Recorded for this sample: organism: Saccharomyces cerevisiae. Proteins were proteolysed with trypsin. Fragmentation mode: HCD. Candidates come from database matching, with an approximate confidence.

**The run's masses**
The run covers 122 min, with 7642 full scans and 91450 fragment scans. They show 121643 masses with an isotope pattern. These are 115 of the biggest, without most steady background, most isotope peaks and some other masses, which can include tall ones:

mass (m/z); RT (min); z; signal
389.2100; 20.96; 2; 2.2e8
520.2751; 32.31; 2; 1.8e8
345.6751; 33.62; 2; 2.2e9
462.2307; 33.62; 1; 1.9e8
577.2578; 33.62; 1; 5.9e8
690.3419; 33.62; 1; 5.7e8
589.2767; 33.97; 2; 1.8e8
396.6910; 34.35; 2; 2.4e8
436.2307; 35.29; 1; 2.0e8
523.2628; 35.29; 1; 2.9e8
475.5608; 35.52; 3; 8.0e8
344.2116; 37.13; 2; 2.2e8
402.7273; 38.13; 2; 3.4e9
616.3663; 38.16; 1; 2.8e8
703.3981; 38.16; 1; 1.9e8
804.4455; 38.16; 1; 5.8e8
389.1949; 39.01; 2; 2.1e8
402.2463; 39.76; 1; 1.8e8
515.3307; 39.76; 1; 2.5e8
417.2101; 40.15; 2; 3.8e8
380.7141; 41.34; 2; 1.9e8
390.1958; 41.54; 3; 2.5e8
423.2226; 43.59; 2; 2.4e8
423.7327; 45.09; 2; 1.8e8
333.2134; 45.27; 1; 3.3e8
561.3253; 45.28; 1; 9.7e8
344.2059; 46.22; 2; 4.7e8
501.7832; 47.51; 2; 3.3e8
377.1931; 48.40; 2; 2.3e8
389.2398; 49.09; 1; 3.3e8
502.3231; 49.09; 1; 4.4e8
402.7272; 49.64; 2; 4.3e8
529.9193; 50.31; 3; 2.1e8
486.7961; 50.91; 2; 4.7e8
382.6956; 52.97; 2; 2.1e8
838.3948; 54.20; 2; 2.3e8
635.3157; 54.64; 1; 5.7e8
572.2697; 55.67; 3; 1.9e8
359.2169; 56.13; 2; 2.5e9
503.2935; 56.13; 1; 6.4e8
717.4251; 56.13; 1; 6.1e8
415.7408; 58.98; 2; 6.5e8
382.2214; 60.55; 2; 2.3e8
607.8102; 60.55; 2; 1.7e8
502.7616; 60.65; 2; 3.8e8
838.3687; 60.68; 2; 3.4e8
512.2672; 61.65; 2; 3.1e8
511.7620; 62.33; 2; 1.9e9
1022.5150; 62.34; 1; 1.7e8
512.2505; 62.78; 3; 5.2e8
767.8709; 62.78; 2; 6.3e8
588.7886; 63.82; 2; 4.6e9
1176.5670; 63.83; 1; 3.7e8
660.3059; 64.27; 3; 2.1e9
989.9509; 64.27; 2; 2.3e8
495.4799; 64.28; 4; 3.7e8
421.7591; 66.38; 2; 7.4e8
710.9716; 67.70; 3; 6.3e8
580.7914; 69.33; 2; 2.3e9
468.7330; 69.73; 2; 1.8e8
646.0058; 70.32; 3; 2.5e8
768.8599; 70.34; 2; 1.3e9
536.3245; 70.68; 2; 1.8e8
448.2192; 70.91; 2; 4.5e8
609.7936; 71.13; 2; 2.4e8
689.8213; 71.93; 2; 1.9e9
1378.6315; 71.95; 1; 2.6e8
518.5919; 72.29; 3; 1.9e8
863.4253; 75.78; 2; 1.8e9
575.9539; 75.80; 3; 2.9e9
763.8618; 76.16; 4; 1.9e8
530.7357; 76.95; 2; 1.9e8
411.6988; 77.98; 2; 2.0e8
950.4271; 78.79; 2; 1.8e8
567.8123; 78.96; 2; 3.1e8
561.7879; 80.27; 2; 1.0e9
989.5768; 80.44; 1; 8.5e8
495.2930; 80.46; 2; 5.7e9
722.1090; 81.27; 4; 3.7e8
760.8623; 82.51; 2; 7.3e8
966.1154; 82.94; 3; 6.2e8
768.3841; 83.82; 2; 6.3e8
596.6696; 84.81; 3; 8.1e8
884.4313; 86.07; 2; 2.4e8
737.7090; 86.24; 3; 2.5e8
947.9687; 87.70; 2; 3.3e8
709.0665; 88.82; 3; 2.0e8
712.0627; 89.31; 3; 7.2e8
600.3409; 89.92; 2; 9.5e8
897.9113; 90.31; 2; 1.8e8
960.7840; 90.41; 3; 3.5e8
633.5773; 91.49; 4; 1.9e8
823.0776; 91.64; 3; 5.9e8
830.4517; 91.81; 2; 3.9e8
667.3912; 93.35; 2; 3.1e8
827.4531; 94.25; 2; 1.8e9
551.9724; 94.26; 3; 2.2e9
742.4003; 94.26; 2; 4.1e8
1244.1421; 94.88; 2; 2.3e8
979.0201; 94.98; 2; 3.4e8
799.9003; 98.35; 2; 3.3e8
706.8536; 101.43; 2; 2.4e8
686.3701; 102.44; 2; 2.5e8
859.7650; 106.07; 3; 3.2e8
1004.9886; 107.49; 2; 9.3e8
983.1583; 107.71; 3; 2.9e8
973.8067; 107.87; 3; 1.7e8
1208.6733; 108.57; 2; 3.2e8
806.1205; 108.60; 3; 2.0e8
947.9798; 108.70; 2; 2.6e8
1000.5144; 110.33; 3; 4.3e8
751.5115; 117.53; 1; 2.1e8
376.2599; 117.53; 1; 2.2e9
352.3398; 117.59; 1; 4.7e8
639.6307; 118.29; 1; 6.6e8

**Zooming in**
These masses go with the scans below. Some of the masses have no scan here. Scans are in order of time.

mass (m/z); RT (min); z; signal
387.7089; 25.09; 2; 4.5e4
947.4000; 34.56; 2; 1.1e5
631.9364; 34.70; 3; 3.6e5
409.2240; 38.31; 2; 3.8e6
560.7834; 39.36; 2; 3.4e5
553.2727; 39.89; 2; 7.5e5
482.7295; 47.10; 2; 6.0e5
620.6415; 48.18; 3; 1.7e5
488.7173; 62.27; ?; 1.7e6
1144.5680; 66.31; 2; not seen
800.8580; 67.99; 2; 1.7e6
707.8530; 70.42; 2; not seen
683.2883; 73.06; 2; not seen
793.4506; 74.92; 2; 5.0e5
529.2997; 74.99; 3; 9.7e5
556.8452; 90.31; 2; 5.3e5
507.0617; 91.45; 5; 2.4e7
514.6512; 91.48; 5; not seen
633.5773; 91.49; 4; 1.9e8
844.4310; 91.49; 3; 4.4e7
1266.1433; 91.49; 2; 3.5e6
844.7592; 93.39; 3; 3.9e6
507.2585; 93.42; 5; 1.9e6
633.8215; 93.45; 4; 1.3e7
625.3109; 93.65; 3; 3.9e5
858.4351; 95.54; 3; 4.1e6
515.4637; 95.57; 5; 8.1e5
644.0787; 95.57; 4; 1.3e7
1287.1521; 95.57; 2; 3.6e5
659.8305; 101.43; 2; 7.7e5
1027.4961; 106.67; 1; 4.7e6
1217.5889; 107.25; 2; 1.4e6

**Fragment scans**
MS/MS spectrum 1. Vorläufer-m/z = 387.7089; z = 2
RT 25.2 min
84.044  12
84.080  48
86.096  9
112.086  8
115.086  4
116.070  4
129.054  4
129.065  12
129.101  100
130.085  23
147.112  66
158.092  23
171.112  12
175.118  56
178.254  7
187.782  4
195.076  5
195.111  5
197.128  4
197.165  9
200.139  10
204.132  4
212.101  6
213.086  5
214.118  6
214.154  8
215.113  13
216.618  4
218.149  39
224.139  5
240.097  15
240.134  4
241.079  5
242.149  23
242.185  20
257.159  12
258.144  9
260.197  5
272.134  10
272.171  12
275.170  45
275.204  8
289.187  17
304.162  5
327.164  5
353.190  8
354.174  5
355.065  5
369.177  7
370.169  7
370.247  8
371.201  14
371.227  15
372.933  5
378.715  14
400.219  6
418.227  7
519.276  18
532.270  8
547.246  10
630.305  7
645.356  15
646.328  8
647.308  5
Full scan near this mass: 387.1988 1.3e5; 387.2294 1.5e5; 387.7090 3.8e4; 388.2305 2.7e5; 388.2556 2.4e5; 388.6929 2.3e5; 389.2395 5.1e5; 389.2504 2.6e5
Annotated peaks: [(147.112, "y(1)+"), (218.149, "y(2)+"), (289.187, "y(3)+"), (418.227, "y(4)+"), (171.112, "b(2)+"), (129.101, "y(1)-H2O+"), (130.085, "y(1)-NH3+"), (200.139, "y(2)-H2O+"), (400.219, "y(4)-H2O+"), (84.044, "Imm-E-H2O"), (84.080, "Imm-K-NH3"), (86.096, "Imm-L/I")]
Candidate: GIWEAAK [60%]; or KNNEAAK [20%]
More than one peptide fits the precursor and some of the fragments.

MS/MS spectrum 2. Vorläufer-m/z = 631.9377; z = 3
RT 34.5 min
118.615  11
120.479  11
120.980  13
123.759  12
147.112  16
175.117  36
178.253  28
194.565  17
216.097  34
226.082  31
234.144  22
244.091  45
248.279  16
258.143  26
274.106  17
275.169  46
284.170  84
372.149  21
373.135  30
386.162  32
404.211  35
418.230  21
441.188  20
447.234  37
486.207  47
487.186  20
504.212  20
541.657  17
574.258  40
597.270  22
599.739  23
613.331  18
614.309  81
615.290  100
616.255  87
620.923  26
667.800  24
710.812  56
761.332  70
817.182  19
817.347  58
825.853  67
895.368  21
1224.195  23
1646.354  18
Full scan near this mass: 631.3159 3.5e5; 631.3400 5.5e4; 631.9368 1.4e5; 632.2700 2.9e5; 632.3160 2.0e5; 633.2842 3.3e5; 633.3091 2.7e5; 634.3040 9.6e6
Annotated peaks: [(147.112, "y(1)+"), (234.144, "y(2)+"), (418.230, "y(4)+"), (574.258, "y(11)++"), (710.812, "y(14)++"), (761.332, "y(15)++"), (825.853, "y(16)++"), (244.091, "b(2)+"), (373.135, "b(3)+"), (817.347, "y(16)-NH3++"), (226.082, "b(2)-H2O+"), (216.097, "a(2)+")]
Candidate: NEETSGEGGEDKNEPSSK [90%]

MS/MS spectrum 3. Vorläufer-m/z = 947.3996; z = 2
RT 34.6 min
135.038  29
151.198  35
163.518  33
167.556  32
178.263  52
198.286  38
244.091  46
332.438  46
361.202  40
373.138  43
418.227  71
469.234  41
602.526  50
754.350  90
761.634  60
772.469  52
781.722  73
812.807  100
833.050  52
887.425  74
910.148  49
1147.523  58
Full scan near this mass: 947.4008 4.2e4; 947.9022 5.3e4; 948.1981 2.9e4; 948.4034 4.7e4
The same neutral mass as scan 2, at another charge and at about the same time. Shared peaks include scan 2's b(2)+, b(3)+ and y(4)+.
Annotated peaks: [(418.227, "y(4)+"), (1147.523, "y(11)+"), (244.091, "b(2)+"), (373.138, "b(3)+"), (887.425, "y(8)-NH3+")]
Candidate: NEETSGEGGEDKNEPSSK [60%]

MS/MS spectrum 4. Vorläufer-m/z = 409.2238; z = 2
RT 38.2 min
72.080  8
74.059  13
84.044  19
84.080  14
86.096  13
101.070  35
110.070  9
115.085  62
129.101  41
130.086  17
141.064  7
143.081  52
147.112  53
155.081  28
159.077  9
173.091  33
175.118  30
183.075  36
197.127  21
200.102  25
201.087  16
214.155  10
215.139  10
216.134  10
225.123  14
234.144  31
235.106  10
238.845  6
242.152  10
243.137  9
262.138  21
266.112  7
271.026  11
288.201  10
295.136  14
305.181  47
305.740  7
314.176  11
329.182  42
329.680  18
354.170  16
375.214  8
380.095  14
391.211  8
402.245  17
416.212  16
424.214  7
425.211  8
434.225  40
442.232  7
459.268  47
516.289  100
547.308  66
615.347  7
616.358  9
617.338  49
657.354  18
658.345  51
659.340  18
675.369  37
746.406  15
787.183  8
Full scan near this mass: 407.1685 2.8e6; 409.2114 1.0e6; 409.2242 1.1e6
Annotated peaks: [(147.112, "y(1)+"), (234.144, "y(2)+"), (305.181, "y(3)+"), (434.225, "y(4)+"), (547.308, "y(5)+"), (675.369, "y(6)+"), (746.406, "y(7)+"), (143.081, "b(2)+"), (129.101, "y(1)-H2O+"), (130.086, "y(1)-NH3+"), (216.134, "y(2)-H2O+"), (416.212, "y(4)-H2O+"), (657.354, "y(6)-H2O+"), (658.345, "y(6)-NH3+"), (329.182, "y(6)-H2O++"), (329.680, "y(6)-NH3++"), (115.085, "a(2)+"), (141.064, "int(AS-H2O)"), (159.077, "int(AS)"), (173.091, "int(EA-CO)"), (183.075, "int(EA-H2O)"), (200.102, "int(AQ)"), (201.087, "int(EA)"), (442.232, "int(AQLE)"), (84.044, "Imm-E-H2O"), (84.080, "Imm-K-NH3"), (86.096, "Imm-L/I"), (101.070, "Imm-Q")]
Candidate: AAQLEASK [99%]

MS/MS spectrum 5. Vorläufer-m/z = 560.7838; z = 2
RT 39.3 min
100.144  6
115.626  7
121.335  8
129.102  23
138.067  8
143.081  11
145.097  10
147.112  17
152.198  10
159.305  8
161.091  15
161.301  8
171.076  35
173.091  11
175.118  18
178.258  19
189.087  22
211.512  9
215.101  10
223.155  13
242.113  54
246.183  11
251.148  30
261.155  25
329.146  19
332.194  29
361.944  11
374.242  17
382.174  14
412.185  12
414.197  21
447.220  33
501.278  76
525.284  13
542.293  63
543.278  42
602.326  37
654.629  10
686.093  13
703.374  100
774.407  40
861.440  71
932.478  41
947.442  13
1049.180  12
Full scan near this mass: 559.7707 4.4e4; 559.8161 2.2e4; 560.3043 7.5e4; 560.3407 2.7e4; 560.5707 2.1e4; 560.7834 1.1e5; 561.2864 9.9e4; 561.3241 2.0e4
Annotated peaks: [(175.118, "y(1)+"), (501.278, "y(5)+"), (602.326, "y(6)+"), (703.374, "y(7)+"), (774.407, "y(8)+"), (861.440, "y(9)+"), (932.478, "y(10)+"), (189.087, "b(2)+"), (171.076, "b(2)-H2O+"), (242.113, "b(3)-H2O+"), (329.146, "b(4)-H2O+"), (161.091, "a(2)+"), (145.097, "int(TA-CO)"), (173.091, "int(TA)")]
Candidate: STASATTPTAGR [99%]

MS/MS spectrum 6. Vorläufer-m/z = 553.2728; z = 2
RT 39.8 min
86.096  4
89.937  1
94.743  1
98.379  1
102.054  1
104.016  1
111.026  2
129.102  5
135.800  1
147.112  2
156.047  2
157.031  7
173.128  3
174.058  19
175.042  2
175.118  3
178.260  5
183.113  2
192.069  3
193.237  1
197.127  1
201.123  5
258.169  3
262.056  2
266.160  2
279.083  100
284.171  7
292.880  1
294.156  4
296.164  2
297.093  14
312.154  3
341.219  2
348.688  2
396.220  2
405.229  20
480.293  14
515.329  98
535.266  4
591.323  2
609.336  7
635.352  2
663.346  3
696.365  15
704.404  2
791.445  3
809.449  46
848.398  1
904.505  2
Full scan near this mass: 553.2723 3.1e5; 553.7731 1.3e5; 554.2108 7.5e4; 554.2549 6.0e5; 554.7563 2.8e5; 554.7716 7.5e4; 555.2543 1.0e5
Annotated peaks: no ion series assigned
Candidate: unknown

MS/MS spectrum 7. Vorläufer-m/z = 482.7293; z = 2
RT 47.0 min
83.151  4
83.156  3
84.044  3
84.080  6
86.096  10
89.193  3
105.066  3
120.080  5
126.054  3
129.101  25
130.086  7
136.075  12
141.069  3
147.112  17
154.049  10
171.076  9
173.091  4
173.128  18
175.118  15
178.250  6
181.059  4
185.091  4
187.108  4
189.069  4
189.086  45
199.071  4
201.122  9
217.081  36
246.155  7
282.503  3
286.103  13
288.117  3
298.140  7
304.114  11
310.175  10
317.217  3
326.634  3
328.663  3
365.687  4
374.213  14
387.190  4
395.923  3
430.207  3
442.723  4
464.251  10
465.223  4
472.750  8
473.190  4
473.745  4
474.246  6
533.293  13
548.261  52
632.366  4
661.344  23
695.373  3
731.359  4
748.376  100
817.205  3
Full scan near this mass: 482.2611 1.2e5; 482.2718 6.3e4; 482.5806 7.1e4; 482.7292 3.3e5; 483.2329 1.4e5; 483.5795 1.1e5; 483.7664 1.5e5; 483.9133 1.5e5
Annotated peaks: [(175.118, "y(1)+"), (246.155, "y(2)+"), (374.213, "y(3)+"), (548.261, "y(4)+"), (661.344, "y(5)+"), (748.376, "y(6)+"), (217.081, "b(2)+"), (304.114, "b(3)+"), (365.687, "y(6)-H2O++"), (430.207, "y(7)-H2O++"), (199.071, "b(2)-H2O+"), (286.103, "b(3)-H2O+"), (189.086, "a(2)+"), (173.128, "int(SL-CO)"), (201.122, "int(SL)"), (84.044, "Imm-E-H2O"), (86.096, "Imm-L/I")]
Candidate: SESLC[+71.0371]QAR [90%]

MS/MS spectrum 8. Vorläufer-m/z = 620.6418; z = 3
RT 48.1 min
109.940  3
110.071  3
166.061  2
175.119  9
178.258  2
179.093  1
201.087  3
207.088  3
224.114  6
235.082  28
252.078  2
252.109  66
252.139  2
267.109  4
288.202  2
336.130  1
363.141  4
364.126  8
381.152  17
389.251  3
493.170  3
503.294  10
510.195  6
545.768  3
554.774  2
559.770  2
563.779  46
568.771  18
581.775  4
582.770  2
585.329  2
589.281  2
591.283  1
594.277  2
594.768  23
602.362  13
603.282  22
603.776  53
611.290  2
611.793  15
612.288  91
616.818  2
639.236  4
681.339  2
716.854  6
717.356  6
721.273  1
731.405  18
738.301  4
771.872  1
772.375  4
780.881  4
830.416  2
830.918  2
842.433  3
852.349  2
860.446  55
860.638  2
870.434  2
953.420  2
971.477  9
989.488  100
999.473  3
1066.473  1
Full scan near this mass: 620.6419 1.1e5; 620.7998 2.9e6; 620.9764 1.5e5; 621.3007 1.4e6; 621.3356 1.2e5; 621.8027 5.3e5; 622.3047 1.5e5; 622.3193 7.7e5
Annotated peaks: [(616.818, "y(11)++"), (681.339, "y(12)++"), (716.854, "y(13)++"), (780.881, "y(14)++"), (830.416, "y(15)++"), (201.087, "b(2)+"), (771.872, "y(14)-H2O++"), (772.375, "y(14)-NH3++"), (717.356, "y(13)++ 13C"), (830.918, "y(15)++ 13C")]
Candidate: EAVQAENADKVEDASRK [90%]
Probable second peptide in the scan: NHEEEVNTLR, charge 2, m/z 620.80; its peaks: y(1)+ 175.119, b(2)+ 252.109, y(2)+ 288.202, b(3)+ 381.152, y(3)+ 389.251, y(4)+ 503.294, b(4)+ 510.195, y(5)+ 602.362, b(5)+ 639.236, y(6)+ 731.405, b(6)+ 738.301, b(7)+ 852.349, y(7)+ 860.446, y(8)+ 989.488, b(9)+ 1066.473

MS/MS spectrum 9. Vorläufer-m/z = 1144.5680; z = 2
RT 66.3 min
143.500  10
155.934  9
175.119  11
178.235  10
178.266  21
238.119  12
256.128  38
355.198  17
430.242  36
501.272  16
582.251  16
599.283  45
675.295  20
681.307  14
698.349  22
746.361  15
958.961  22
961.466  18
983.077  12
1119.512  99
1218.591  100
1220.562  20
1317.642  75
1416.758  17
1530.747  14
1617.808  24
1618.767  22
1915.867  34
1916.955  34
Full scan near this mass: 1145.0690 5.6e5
Annotated peaks: [(175.119, "y(1)+"), (430.242, "y(4)+"), (501.272, "y(5)+"), (746.361, "y(7)+"), (961.466, "y(9)+"), (1119.512, "y(11)+"), (1218.591, "y(12)+"), (1317.642, "y(13)+"), (1530.747, "y(15)+"), (1617.808, "y(16)+"), (256.128, "b(3)-H2O+"), (355.198, "b(4)-H2O+")]
Candidate: VSSVPSNSNVVVGTTNAC[+71.0371]APSAR [90%]

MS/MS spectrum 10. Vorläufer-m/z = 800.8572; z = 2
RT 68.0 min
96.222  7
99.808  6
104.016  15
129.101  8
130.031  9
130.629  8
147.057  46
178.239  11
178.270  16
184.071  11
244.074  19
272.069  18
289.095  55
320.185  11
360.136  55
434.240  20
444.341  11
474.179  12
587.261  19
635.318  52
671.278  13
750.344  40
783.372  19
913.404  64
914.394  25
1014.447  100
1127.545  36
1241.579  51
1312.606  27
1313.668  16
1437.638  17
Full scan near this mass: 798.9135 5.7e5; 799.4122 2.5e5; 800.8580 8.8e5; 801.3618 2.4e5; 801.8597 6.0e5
Annotated peaks: [(434.240, "y(3)+"), (635.318, "y(5)+"), (750.344, "y(6)+"), (913.404, "y(7)+"), (1014.447, "y(8)+"), (1127.545, "y(9)+"), (1241.579, "y(10)+"), (1312.606, "y(11)+"), (289.095, "b(2)+"), (360.136, "b(3)+"), (474.179, "b(4)+"), (587.261, "b(5)+"), (129.101, "y(1)-H2O+"), (272.069, "b(2)-NH3+"), (671.278, "b(6)-NH3+"), (147.057, "a(1)+")]
Candidate: C[+71.0371]NANLTYDSNC[+71.0371]LK [90%]

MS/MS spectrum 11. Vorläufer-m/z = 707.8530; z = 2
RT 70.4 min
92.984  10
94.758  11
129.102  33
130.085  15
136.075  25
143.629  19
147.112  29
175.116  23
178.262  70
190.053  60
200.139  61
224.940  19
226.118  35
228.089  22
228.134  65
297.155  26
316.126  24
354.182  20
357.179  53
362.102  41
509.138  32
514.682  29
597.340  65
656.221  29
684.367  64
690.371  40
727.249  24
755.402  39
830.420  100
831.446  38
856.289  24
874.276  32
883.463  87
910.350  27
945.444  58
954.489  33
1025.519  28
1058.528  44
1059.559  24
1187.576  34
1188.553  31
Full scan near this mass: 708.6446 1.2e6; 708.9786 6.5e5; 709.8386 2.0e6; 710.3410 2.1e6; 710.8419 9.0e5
Annotated peaks: [(147.112, "y(1)+"), (830.420, "y(7)+"), (945.444, "y(8)+"), (1058.528, "y(9)+"), (1187.576, "y(10)+"), (228.134, "b(2)+"), (357.179, "b(3)+"), (129.102, "y(1)-H2O+"), (130.085, "y(1)-NH3+"), (200.139, "a(2)+")]
Candidate: NLEIDPNAQC[+71.0371]VK [90%]

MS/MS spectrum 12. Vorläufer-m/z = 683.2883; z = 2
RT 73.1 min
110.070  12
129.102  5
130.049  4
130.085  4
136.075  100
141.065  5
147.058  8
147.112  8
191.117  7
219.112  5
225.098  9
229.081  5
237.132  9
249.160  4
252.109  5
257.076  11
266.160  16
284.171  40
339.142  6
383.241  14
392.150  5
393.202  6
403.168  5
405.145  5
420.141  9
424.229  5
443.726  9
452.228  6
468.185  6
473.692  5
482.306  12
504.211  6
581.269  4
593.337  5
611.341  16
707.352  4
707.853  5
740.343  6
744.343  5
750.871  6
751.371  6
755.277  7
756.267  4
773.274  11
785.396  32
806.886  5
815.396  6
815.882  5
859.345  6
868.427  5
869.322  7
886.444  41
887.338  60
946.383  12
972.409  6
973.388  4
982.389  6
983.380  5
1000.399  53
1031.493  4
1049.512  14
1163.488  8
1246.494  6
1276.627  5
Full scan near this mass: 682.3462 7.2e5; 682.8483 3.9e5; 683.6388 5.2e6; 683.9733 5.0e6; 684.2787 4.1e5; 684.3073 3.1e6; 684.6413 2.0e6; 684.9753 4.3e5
Annotated peaks: no ion series assigned
Candidate: no confident match

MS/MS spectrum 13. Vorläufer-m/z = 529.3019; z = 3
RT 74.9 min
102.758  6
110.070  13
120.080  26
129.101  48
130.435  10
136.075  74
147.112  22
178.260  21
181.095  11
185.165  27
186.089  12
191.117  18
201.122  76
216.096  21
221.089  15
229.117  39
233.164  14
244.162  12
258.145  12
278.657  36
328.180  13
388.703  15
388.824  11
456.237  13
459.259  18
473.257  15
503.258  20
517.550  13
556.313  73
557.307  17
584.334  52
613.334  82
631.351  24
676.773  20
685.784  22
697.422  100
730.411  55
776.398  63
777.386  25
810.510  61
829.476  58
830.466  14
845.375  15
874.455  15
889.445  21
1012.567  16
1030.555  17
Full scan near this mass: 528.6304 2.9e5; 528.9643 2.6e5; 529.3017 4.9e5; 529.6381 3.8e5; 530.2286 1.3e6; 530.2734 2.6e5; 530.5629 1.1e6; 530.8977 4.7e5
Annotated peaks: [(147.112, "y(1)+"), (459.259, "y(5)+"), (556.313, "y(6)+"), (278.657, "y(6)++"), (613.334, "y(7)+"), (776.398, "y(8)+"), (388.703, "y(8)++"), (584.334, "b(6)+"), (697.422, "b(7)+"), (810.510, "b(8)+"), (129.101, "y(1)-H2O+"), (1012.567, "b(10)-H2O+"), (258.145, "int(SGI)"), (136.075, "Imm-Y")]
Candidate: KPTSGILLYGPPGTGK [90%]

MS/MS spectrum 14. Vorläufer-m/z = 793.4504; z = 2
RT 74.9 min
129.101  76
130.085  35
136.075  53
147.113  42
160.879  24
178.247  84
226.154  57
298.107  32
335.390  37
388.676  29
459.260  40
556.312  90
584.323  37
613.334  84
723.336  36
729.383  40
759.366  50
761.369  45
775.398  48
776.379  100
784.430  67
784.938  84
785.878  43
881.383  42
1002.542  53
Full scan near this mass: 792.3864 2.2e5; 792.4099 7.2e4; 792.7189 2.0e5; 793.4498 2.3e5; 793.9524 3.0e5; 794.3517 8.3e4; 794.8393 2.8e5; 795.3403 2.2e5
Same neutral mass as scan 13, at another charge and at about the same time. Shared peaks include that scan's y(1)+, y(5)+, y(6)+ and y(7)+.
Annotated peaks: [(147.113, "y(1)+"), (459.260, "y(5)+"), (556.312, "y(6)+"), (613.334, "y(7)+"), (776.379, "y(8)+"), (1002.542, "y(10)+"), (226.154, "b(2)+"), (129.101, "y(1)-H2O+"), (130.085, "y(1)-NH3+"), (759.366, "y(8)-NH3+"), (784.430, "prec-H2O++"), (784.938, "prec-NH3++"), (136.075, "Imm-Y")]
Candidate: KPTSGILLYGPPGTGK [90%]

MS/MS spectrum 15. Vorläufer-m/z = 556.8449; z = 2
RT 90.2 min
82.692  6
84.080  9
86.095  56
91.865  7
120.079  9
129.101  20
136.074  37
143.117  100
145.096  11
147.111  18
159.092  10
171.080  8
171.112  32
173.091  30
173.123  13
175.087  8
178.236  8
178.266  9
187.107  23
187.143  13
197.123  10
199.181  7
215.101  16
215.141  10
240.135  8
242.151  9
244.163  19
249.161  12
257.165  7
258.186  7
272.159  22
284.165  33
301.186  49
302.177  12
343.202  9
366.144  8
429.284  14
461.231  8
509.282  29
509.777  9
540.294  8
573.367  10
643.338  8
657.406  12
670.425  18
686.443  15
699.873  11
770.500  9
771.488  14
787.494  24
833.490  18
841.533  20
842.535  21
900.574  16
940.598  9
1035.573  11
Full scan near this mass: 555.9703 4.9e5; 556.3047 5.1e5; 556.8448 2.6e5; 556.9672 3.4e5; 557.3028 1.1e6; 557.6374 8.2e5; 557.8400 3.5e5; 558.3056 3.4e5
Annotated peaks: [(147.111, "y(1)+"), (657.406, "y(5)+"), (770.500, "y(6)+"), (841.533, "y(7)+"), (940.598, "y(8)+"), (173.091, "b(2)+"), (272.159, "b(3)+"), (343.202, "b(4)+"), (129.101, "y(1)-H2O+"), (145.096, "a(2)+"), (244.163, "a(3)+"), (242.151, "int(AVA)"), (84.080, "Imm-K-NH3"), (86.095, "Imm-L/I"), (120.079, "Imm-F"), (842.535, "y(7)+ 13C")]
Candidate: TAVALFLLHK [99%]

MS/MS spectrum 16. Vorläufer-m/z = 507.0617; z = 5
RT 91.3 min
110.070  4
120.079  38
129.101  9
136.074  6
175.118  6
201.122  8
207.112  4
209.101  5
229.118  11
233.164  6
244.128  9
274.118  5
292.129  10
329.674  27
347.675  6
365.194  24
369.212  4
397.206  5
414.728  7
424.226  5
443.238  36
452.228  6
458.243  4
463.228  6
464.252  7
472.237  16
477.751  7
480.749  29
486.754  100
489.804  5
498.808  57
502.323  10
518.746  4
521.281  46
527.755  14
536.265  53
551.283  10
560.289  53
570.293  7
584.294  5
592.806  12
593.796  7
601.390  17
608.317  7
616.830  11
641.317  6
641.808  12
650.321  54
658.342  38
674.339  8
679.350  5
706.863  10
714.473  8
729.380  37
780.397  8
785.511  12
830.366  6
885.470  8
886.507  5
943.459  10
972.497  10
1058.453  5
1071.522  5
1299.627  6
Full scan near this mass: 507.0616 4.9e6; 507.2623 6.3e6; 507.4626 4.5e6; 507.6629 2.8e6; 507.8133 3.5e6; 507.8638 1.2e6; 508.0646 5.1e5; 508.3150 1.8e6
Annotated peaks: [(175.118, "y(1)+"), (521.281, "y(5)+"), (658.342, "y(6)+"), (329.674, "y(6)++"), (729.380, "y(7)+"), (365.194, "y(7)++"), (414.728, "y(8)++"), (885.470, "y(9)+"), (443.238, "y(9)++"), (972.497, "y(10)+"), (486.754, "y(10)++"), (560.289, "y(11)++"), (616.830, "y(12)++"), (674.339, "y(13)++"), (608.317, "b(5)+"), (679.350, "b(6)+"), (780.397, "b(7)+"), (943.459, "b(8)+"), (472.237, "b(8)++"), (1071.522, "b(9)+"), (536.265, "b(9)++"), (592.806, "b(10)++"), (1299.627, "b(11)+"), (650.321, "b(11)++"), (706.863, "b(12)++"), (641.317, "y(6)-NH3+"), (477.751, "y(10)-H2O++"), (551.283, "y(11)-H2O++"), (463.228, "b(8)-H2O++"), (527.755, "b(9)-NH3++"), (584.294, "b(10)-NH3++"), (641.808, "b(11)-NH3++"), (201.122, "int(LD-CO)"), (209.101, "int(HA)"), (229.118, "int(LD)"), (244.128, "int(KD)"), (292.129, "int(YQ)"), (110.070, "Imm-H"), (120.079, "Imm-F"), (136.074, "Imm-Y")]
Candidate: LKDNHATYQLDLFSGVAHGFAAR [99%]
Probable second peptide in the scan: QTALVELLK, charge 2, m/z 507.81; its peaks: y(4)+ 502.323, y(5)+ 601.390, y(6)+ 714.473, y(7)+ 785.511

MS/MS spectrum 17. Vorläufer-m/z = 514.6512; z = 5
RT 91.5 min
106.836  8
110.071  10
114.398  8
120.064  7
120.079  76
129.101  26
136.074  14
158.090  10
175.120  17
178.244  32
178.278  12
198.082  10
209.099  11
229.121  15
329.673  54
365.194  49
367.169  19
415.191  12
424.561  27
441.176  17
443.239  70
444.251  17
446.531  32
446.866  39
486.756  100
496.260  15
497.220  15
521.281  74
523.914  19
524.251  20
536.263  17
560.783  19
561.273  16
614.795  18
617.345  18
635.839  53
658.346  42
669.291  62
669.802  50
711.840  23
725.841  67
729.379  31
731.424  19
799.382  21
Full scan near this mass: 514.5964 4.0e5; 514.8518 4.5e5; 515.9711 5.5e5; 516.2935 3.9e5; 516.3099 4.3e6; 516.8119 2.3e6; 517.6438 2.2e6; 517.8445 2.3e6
Annotated peaks: [(175.120, "y(1)+"), (521.281, "y(5)+"), (658.346, "y(6)+"), (329.673, "y(6)++"), (729.379, "y(7)+"), (365.194, "y(7)++"), (443.239, "y(9)++"), (486.756, "y(10)++"), (536.263, "b(9)++"), (669.291, "b(11)++"), (446.531, "b(11)+++"), (725.841, "b(12)++"), (799.382, "b(13)++"), (158.090, "y(1)-NH3+"), (110.071, "Imm-H"), (120.079, "Imm-F"), (136.074, "Imm-Y"), (446.866, "b(11)+++ 13C")]
Candidate: LKDNHATYQLDLFSGVAHGFAAR and a calcium ion in place of two protons (+37.947 Da), position not fixed by the fragments [40%]

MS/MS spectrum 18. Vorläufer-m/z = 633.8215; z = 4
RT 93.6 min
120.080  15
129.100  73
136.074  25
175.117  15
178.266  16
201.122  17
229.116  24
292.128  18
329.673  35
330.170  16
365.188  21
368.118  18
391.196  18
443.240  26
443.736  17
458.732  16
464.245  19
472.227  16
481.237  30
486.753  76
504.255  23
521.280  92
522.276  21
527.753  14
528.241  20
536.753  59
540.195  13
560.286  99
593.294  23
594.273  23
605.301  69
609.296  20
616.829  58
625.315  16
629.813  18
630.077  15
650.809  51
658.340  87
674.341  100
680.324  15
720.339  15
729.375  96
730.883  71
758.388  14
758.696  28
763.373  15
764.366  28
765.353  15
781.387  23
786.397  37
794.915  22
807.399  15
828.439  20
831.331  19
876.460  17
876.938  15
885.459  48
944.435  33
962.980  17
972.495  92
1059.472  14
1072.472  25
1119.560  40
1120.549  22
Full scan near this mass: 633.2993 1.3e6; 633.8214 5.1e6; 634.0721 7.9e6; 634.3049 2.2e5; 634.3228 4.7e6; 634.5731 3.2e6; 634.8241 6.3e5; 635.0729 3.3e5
Against scan 16, this peptide measures about 0.98 Da heavier. The peaks in common include that scan's y(7)++, y(9)+, y(9)++, y(10)+, y(10)++, y(11)++, y(12)++ and y(13)++. Shifted by that mass, divided by the ion's charge: scan 16's b(5)+ to 609.296, b(6)+ to 680.324, b(7)+ to 781.387, b(8)+ to 944.435, b(9)++ to 536.753.
Annotated peaks: [(175.117, "y(1)+"), (521.280, "y(5)+"), (658.340, "y(6)+"), (329.673, "y(6)++"), (729.375, "y(7)+"), (365.188, "y(7)++"), (828.439, "y(8)+"), (885.459, "y(9)+"), (443.240, "y(9)++"), (972.495, "y(10)+"), (486.753, "y(10)++"), (1119.560, "y(11)+"), (560.286, "y(11)++"), (616.829, "y(12)++"), (674.341, "y(13)++"), (730.883, "y(14)++"), (794.915, "y(15)++"), (764.366, "y(21)+++"), (609.296, "b(5)+"), (680.324, "b(6)+"), (781.387, "b(7)+"), (391.196, "b(7)++"), (944.435, "b(8)+"), (536.753, "b(9)++"), (593.294, "b(10)++"), (650.809, "b(11)++"), (504.255, "y(5)-NH3+"), (786.397, "y(15)-NH3++"), (763.373, "b(7)-H2O+"), (527.753, "b(9)-H2O++"), (528.241, "b(9)-NH3++"), (201.122, "int(LD-CO)"), (229.116, "int(LD)"), (292.128, "int(YQ)"), (368.118, "int(DN(deam)H)"), (120.080, "Imm-F"), (136.074, "Imm-Y")]
Candidate: LKDN(deam)HATYQLDLFSGVAHGFAAR [90%]

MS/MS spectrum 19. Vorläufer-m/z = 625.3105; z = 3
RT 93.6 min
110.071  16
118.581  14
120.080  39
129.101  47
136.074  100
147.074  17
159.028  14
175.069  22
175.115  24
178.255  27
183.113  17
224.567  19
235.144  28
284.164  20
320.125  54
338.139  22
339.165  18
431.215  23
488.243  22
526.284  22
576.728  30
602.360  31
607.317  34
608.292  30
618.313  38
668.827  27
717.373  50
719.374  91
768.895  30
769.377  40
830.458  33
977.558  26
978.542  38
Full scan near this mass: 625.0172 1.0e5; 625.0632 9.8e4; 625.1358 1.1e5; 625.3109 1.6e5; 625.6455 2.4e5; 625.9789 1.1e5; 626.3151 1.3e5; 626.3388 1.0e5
Annotated peaks: [(602.360, "y(5)+"), (830.458, "y(7)+"), (977.558, "y(8)+"), (618.313, "y(10)++"), (719.374, "y(12)++"), (768.895, "y(13)++"), (175.069, "b(2)+"), (338.139, "b(3)+"), (320.125, "b(3)-H2O+"), (147.074, "a(2)+"), (431.215, "int(VTTE)"), (120.080, "Imm-F"), (136.074, "Imm-Y")]
Candidate: SSYVTTEEFIDEVAKR [90%]

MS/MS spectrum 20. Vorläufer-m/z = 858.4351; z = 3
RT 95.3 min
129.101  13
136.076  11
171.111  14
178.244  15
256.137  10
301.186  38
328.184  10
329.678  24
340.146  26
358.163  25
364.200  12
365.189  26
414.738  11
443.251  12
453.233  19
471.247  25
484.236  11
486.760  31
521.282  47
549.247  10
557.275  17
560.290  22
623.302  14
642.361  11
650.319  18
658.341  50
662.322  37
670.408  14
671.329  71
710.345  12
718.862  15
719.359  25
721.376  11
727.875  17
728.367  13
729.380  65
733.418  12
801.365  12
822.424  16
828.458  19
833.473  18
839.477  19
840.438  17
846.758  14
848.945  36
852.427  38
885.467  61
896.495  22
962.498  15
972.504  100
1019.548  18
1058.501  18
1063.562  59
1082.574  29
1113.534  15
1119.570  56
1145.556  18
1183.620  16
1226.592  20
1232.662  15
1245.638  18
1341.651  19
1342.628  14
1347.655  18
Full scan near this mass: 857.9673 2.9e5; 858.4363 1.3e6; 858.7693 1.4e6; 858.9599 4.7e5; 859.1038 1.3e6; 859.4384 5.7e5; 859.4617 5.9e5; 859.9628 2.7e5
Against scan 16, the neutral mass is about 42.01 Da heavier. Shared peaks include that scan's y(6)+, y(6)++, y(7)+, y(7)++, y(9)+, y(10)+, y(10)++ and y(11)++. Moved by the same mass, divided by the ion's charge: that scan's b(5)+ to 650.319, b(6)+ to 721.376, b(7)+ to 822.424, b(9)+ to 1113.534, b(9)++ to 557.275.
Annotated peaks: [(521.282, "y(5)+"), (658.341, "y(6)+"), (329.678, "y(6)++"), (729.380, "y(7)+"), (365.189, "y(7)++"), (828.458, "y(8)+"), (885.467, "y(9)+"), (972.504, "y(10)+"), (486.760, "y(10)++"), (1119.570, "y(11)+"), (560.290, "y(11)++"), (1232.662, "y(12)+"), (1347.655, "y(13)+"), (962.498, "y(18)++"), (1145.556, "y(21)++"), (650.319, "b(5)+"), (721.376, "b(6)+"), (822.424, "b(7)+"), (1113.534, "b(9)+"), (557.275, "b(9)++"), (1226.592, "b(10)+"), (1341.651, "b(11)+"), (671.329, "b(11)++"), (727.875, "b(12)++"), (484.236, "b(8)-H2O++"), (662.322, "b(11)-H2O++"), (718.862, "b(12)-H2O++"), (719.359, "b(12)-NH3++"), (852.427, "prec-H2O+++"), (136.076, "Imm-Y")]
Candidate: (ac)-LKDNHATYQLDLFSGVAHGFAAR [80%]

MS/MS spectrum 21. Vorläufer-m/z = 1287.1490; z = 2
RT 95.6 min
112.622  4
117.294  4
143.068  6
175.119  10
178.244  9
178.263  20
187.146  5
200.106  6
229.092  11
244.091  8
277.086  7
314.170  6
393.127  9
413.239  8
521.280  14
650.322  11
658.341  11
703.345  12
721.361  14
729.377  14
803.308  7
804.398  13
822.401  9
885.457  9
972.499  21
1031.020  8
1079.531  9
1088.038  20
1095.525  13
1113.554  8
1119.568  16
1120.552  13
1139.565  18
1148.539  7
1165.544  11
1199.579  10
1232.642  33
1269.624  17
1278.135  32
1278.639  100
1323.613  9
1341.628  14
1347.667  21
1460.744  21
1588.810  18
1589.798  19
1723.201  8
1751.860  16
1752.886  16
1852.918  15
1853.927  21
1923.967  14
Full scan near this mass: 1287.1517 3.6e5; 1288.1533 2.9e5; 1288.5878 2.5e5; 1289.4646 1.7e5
Relative to scan 16, this peptide measures about 42.01 Da heavier. Recurring here: that scan's y(1)+, y(5)+, y(6)+, y(7)+, y(9)+ and y(10)+. Moved by the same mass: that scan's b(5)+ to 650.322, b(6)+ to 721.361, b(7)+ to 822.401, b(11)+ to 1341.628.
Annotated peaks: [(175.119, "y(1)+"), (521.280, "y(5)+"), (658.341, "y(6)+"), (729.377, "y(7)+"), (885.457, "y(9)+"), (972.499, "y(10)+"), (1119.568, "y(11)+"), (1232.642, "y(12)+"), (1347.667, "y(13)+"), (1460.744, "y(14)+"), (1588.810, "y(15)+"), (1751.860, "y(16)+"), (1852.918, "y(17)+"), (1923.967, "y(18)+"), (1031.020, "y(19)++"), (1088.038, "y(20)++"), (650.322, "b(5)+"), (721.361, "b(6)+"), (822.401, "b(7)+"), (1341.628, "b(11)+"), (1079.531, "y(20)-NH3++"), (703.345, "b(6)-H2O+"), (804.398, "b(7)-H2O+"), (1095.525, "b(9)-H2O+"), (1323.613, "b(11)-H2O+"), (1120.552, "b(20)-NH3++"), (1278.135, "prec-H2O++"), (1278.639, "prec-NH3++"), (1853.927, "y(17)+ 13C")]
Candidate: (ac)-LKDNHATYQLDLFSGVAHGFAAR [85%]

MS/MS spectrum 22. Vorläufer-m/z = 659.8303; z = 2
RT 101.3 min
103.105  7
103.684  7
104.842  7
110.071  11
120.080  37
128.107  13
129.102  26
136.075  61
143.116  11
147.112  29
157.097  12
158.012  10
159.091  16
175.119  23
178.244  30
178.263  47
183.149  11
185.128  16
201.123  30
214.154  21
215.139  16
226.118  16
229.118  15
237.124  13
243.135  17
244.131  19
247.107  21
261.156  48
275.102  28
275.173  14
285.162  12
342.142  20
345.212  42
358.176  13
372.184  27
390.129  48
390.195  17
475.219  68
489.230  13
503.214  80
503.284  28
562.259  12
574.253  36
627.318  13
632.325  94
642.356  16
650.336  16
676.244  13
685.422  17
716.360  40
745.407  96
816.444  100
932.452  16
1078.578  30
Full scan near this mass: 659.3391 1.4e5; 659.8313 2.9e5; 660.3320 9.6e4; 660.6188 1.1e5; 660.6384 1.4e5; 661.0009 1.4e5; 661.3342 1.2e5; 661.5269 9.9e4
Annotated peaks: [(147.112, "y(1)+"), (261.156, "y(2)+"), (390.195, "y(3)+"), (503.284, "y(4)+"), (632.325, "y(5)+"), (745.407, "y(6)+"), (816.444, "y(7)+"), (275.102, "b(2)+"), (390.129, "b(3)+"), (503.214, "b(4)+"), (574.253, "b(5)+"), (129.102, "y(1)-H2O+"), (244.131, "y(2)-NH3+"), (372.184, "y(3)-H2O+"), (247.107, "a(2)+"), (475.219, "a(4)+"), (185.128, "int(LA)"), (201.123, "int(DL-CO)"), (215.139, "int(IE-CO)"), (229.118, "int(DL)"), (243.135, "int(IE)"), (136.075, "Imm-Y")]
Candidate: (pyro)-QYDLAIELENK [99%]

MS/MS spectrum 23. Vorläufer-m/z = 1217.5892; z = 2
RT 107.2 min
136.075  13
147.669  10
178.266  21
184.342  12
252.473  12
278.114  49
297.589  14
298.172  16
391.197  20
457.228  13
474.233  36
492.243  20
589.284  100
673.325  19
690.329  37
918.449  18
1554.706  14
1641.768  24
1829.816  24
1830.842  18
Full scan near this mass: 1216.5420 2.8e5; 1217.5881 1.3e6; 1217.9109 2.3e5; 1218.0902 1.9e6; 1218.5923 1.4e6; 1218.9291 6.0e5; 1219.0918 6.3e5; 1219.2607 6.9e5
Annotated peaks: [(589.284, "y(5)+"), (690.329, "y(6)+"), (918.449, "y(8)+"), (1554.706, "y(13)+"), (1641.768, "y(14)+"), (1829.816, "y(16)+"), (278.114, "b(2)+"), (391.197, "b(3)+"), (492.243, "b(4)+"), (474.233, "b(4)-H2O+"), (136.075, "Imm-Y")]
Candidate: YNLTISTSFDNFLDLTPSEEK [90%]

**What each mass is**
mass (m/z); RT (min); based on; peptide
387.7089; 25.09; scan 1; GIWEAAK (uncertain)
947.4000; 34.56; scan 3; NEETSGEGGEDKNEPSSK (uncertain)
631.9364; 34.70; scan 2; NEETSGEGGEDKNEPSSK
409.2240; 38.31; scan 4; AAQLEASK
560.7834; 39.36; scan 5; STASATTPTAGR
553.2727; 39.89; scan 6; unknown
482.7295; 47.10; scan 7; SESLC[+71.0371]QAR
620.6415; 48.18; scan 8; EAVQAENADKVEDASRK
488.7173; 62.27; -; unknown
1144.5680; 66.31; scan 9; VSSVPSNSNVVVGTTNAC[+71.0371]APSAR
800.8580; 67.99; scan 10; C[+71.0371]NANLTYDSNC[+71.0371]LK
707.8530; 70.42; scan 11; NLEIDPNAQC[+71.0371]VK
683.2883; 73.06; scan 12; unknown
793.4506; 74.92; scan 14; KPTSGILLYGPPGTGK
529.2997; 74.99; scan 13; KPTSGILLYGPPGTGK
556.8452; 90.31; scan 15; TAVALFLLHK
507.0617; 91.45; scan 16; LKDNHATYQLDLFSGVAHGFAAR
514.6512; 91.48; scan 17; LKDNHATYQLDLFSGVAHGFAAR + a calcium ion in place of two protons (+37.947 Da) (site open) (only a guess)
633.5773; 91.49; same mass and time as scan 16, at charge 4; LKDNHATYQLDLFSGVAHGFAAR
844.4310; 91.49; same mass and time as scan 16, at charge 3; LKDNHATYQLDLFSGVAHGFAAR
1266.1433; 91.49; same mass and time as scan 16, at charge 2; LKDNHATYQLDLFSGVAHGFAAR
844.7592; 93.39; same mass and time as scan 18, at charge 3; LKDN(deam)HATYQLDLFSGVAHGFAAR
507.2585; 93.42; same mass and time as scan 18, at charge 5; LKDN(deam)HATYQLDLFSGVAHGFAAR
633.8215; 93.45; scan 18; LKDN(deam)HATYQLDLFSGVAHGFAAR
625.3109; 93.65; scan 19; SSYVTTEEFIDEVAKR
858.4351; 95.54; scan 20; (ac)-LKDNHATYQLDLFSGVAHGFAAR (uncertain)
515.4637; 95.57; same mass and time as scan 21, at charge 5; (ac)-LKDNHATYQLDLFSGVAHGFAAR
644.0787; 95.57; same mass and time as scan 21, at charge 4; (ac)-LKDNHATYQLDLFSGVAHGFAAR
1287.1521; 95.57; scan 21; (ac)-LKDNHATYQLDLFSGVAHGFAAR
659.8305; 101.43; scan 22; (pyro)-QYDLAIELENK
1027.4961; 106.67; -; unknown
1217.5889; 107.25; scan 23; YNLTISTSFDNFLDLTPSEEK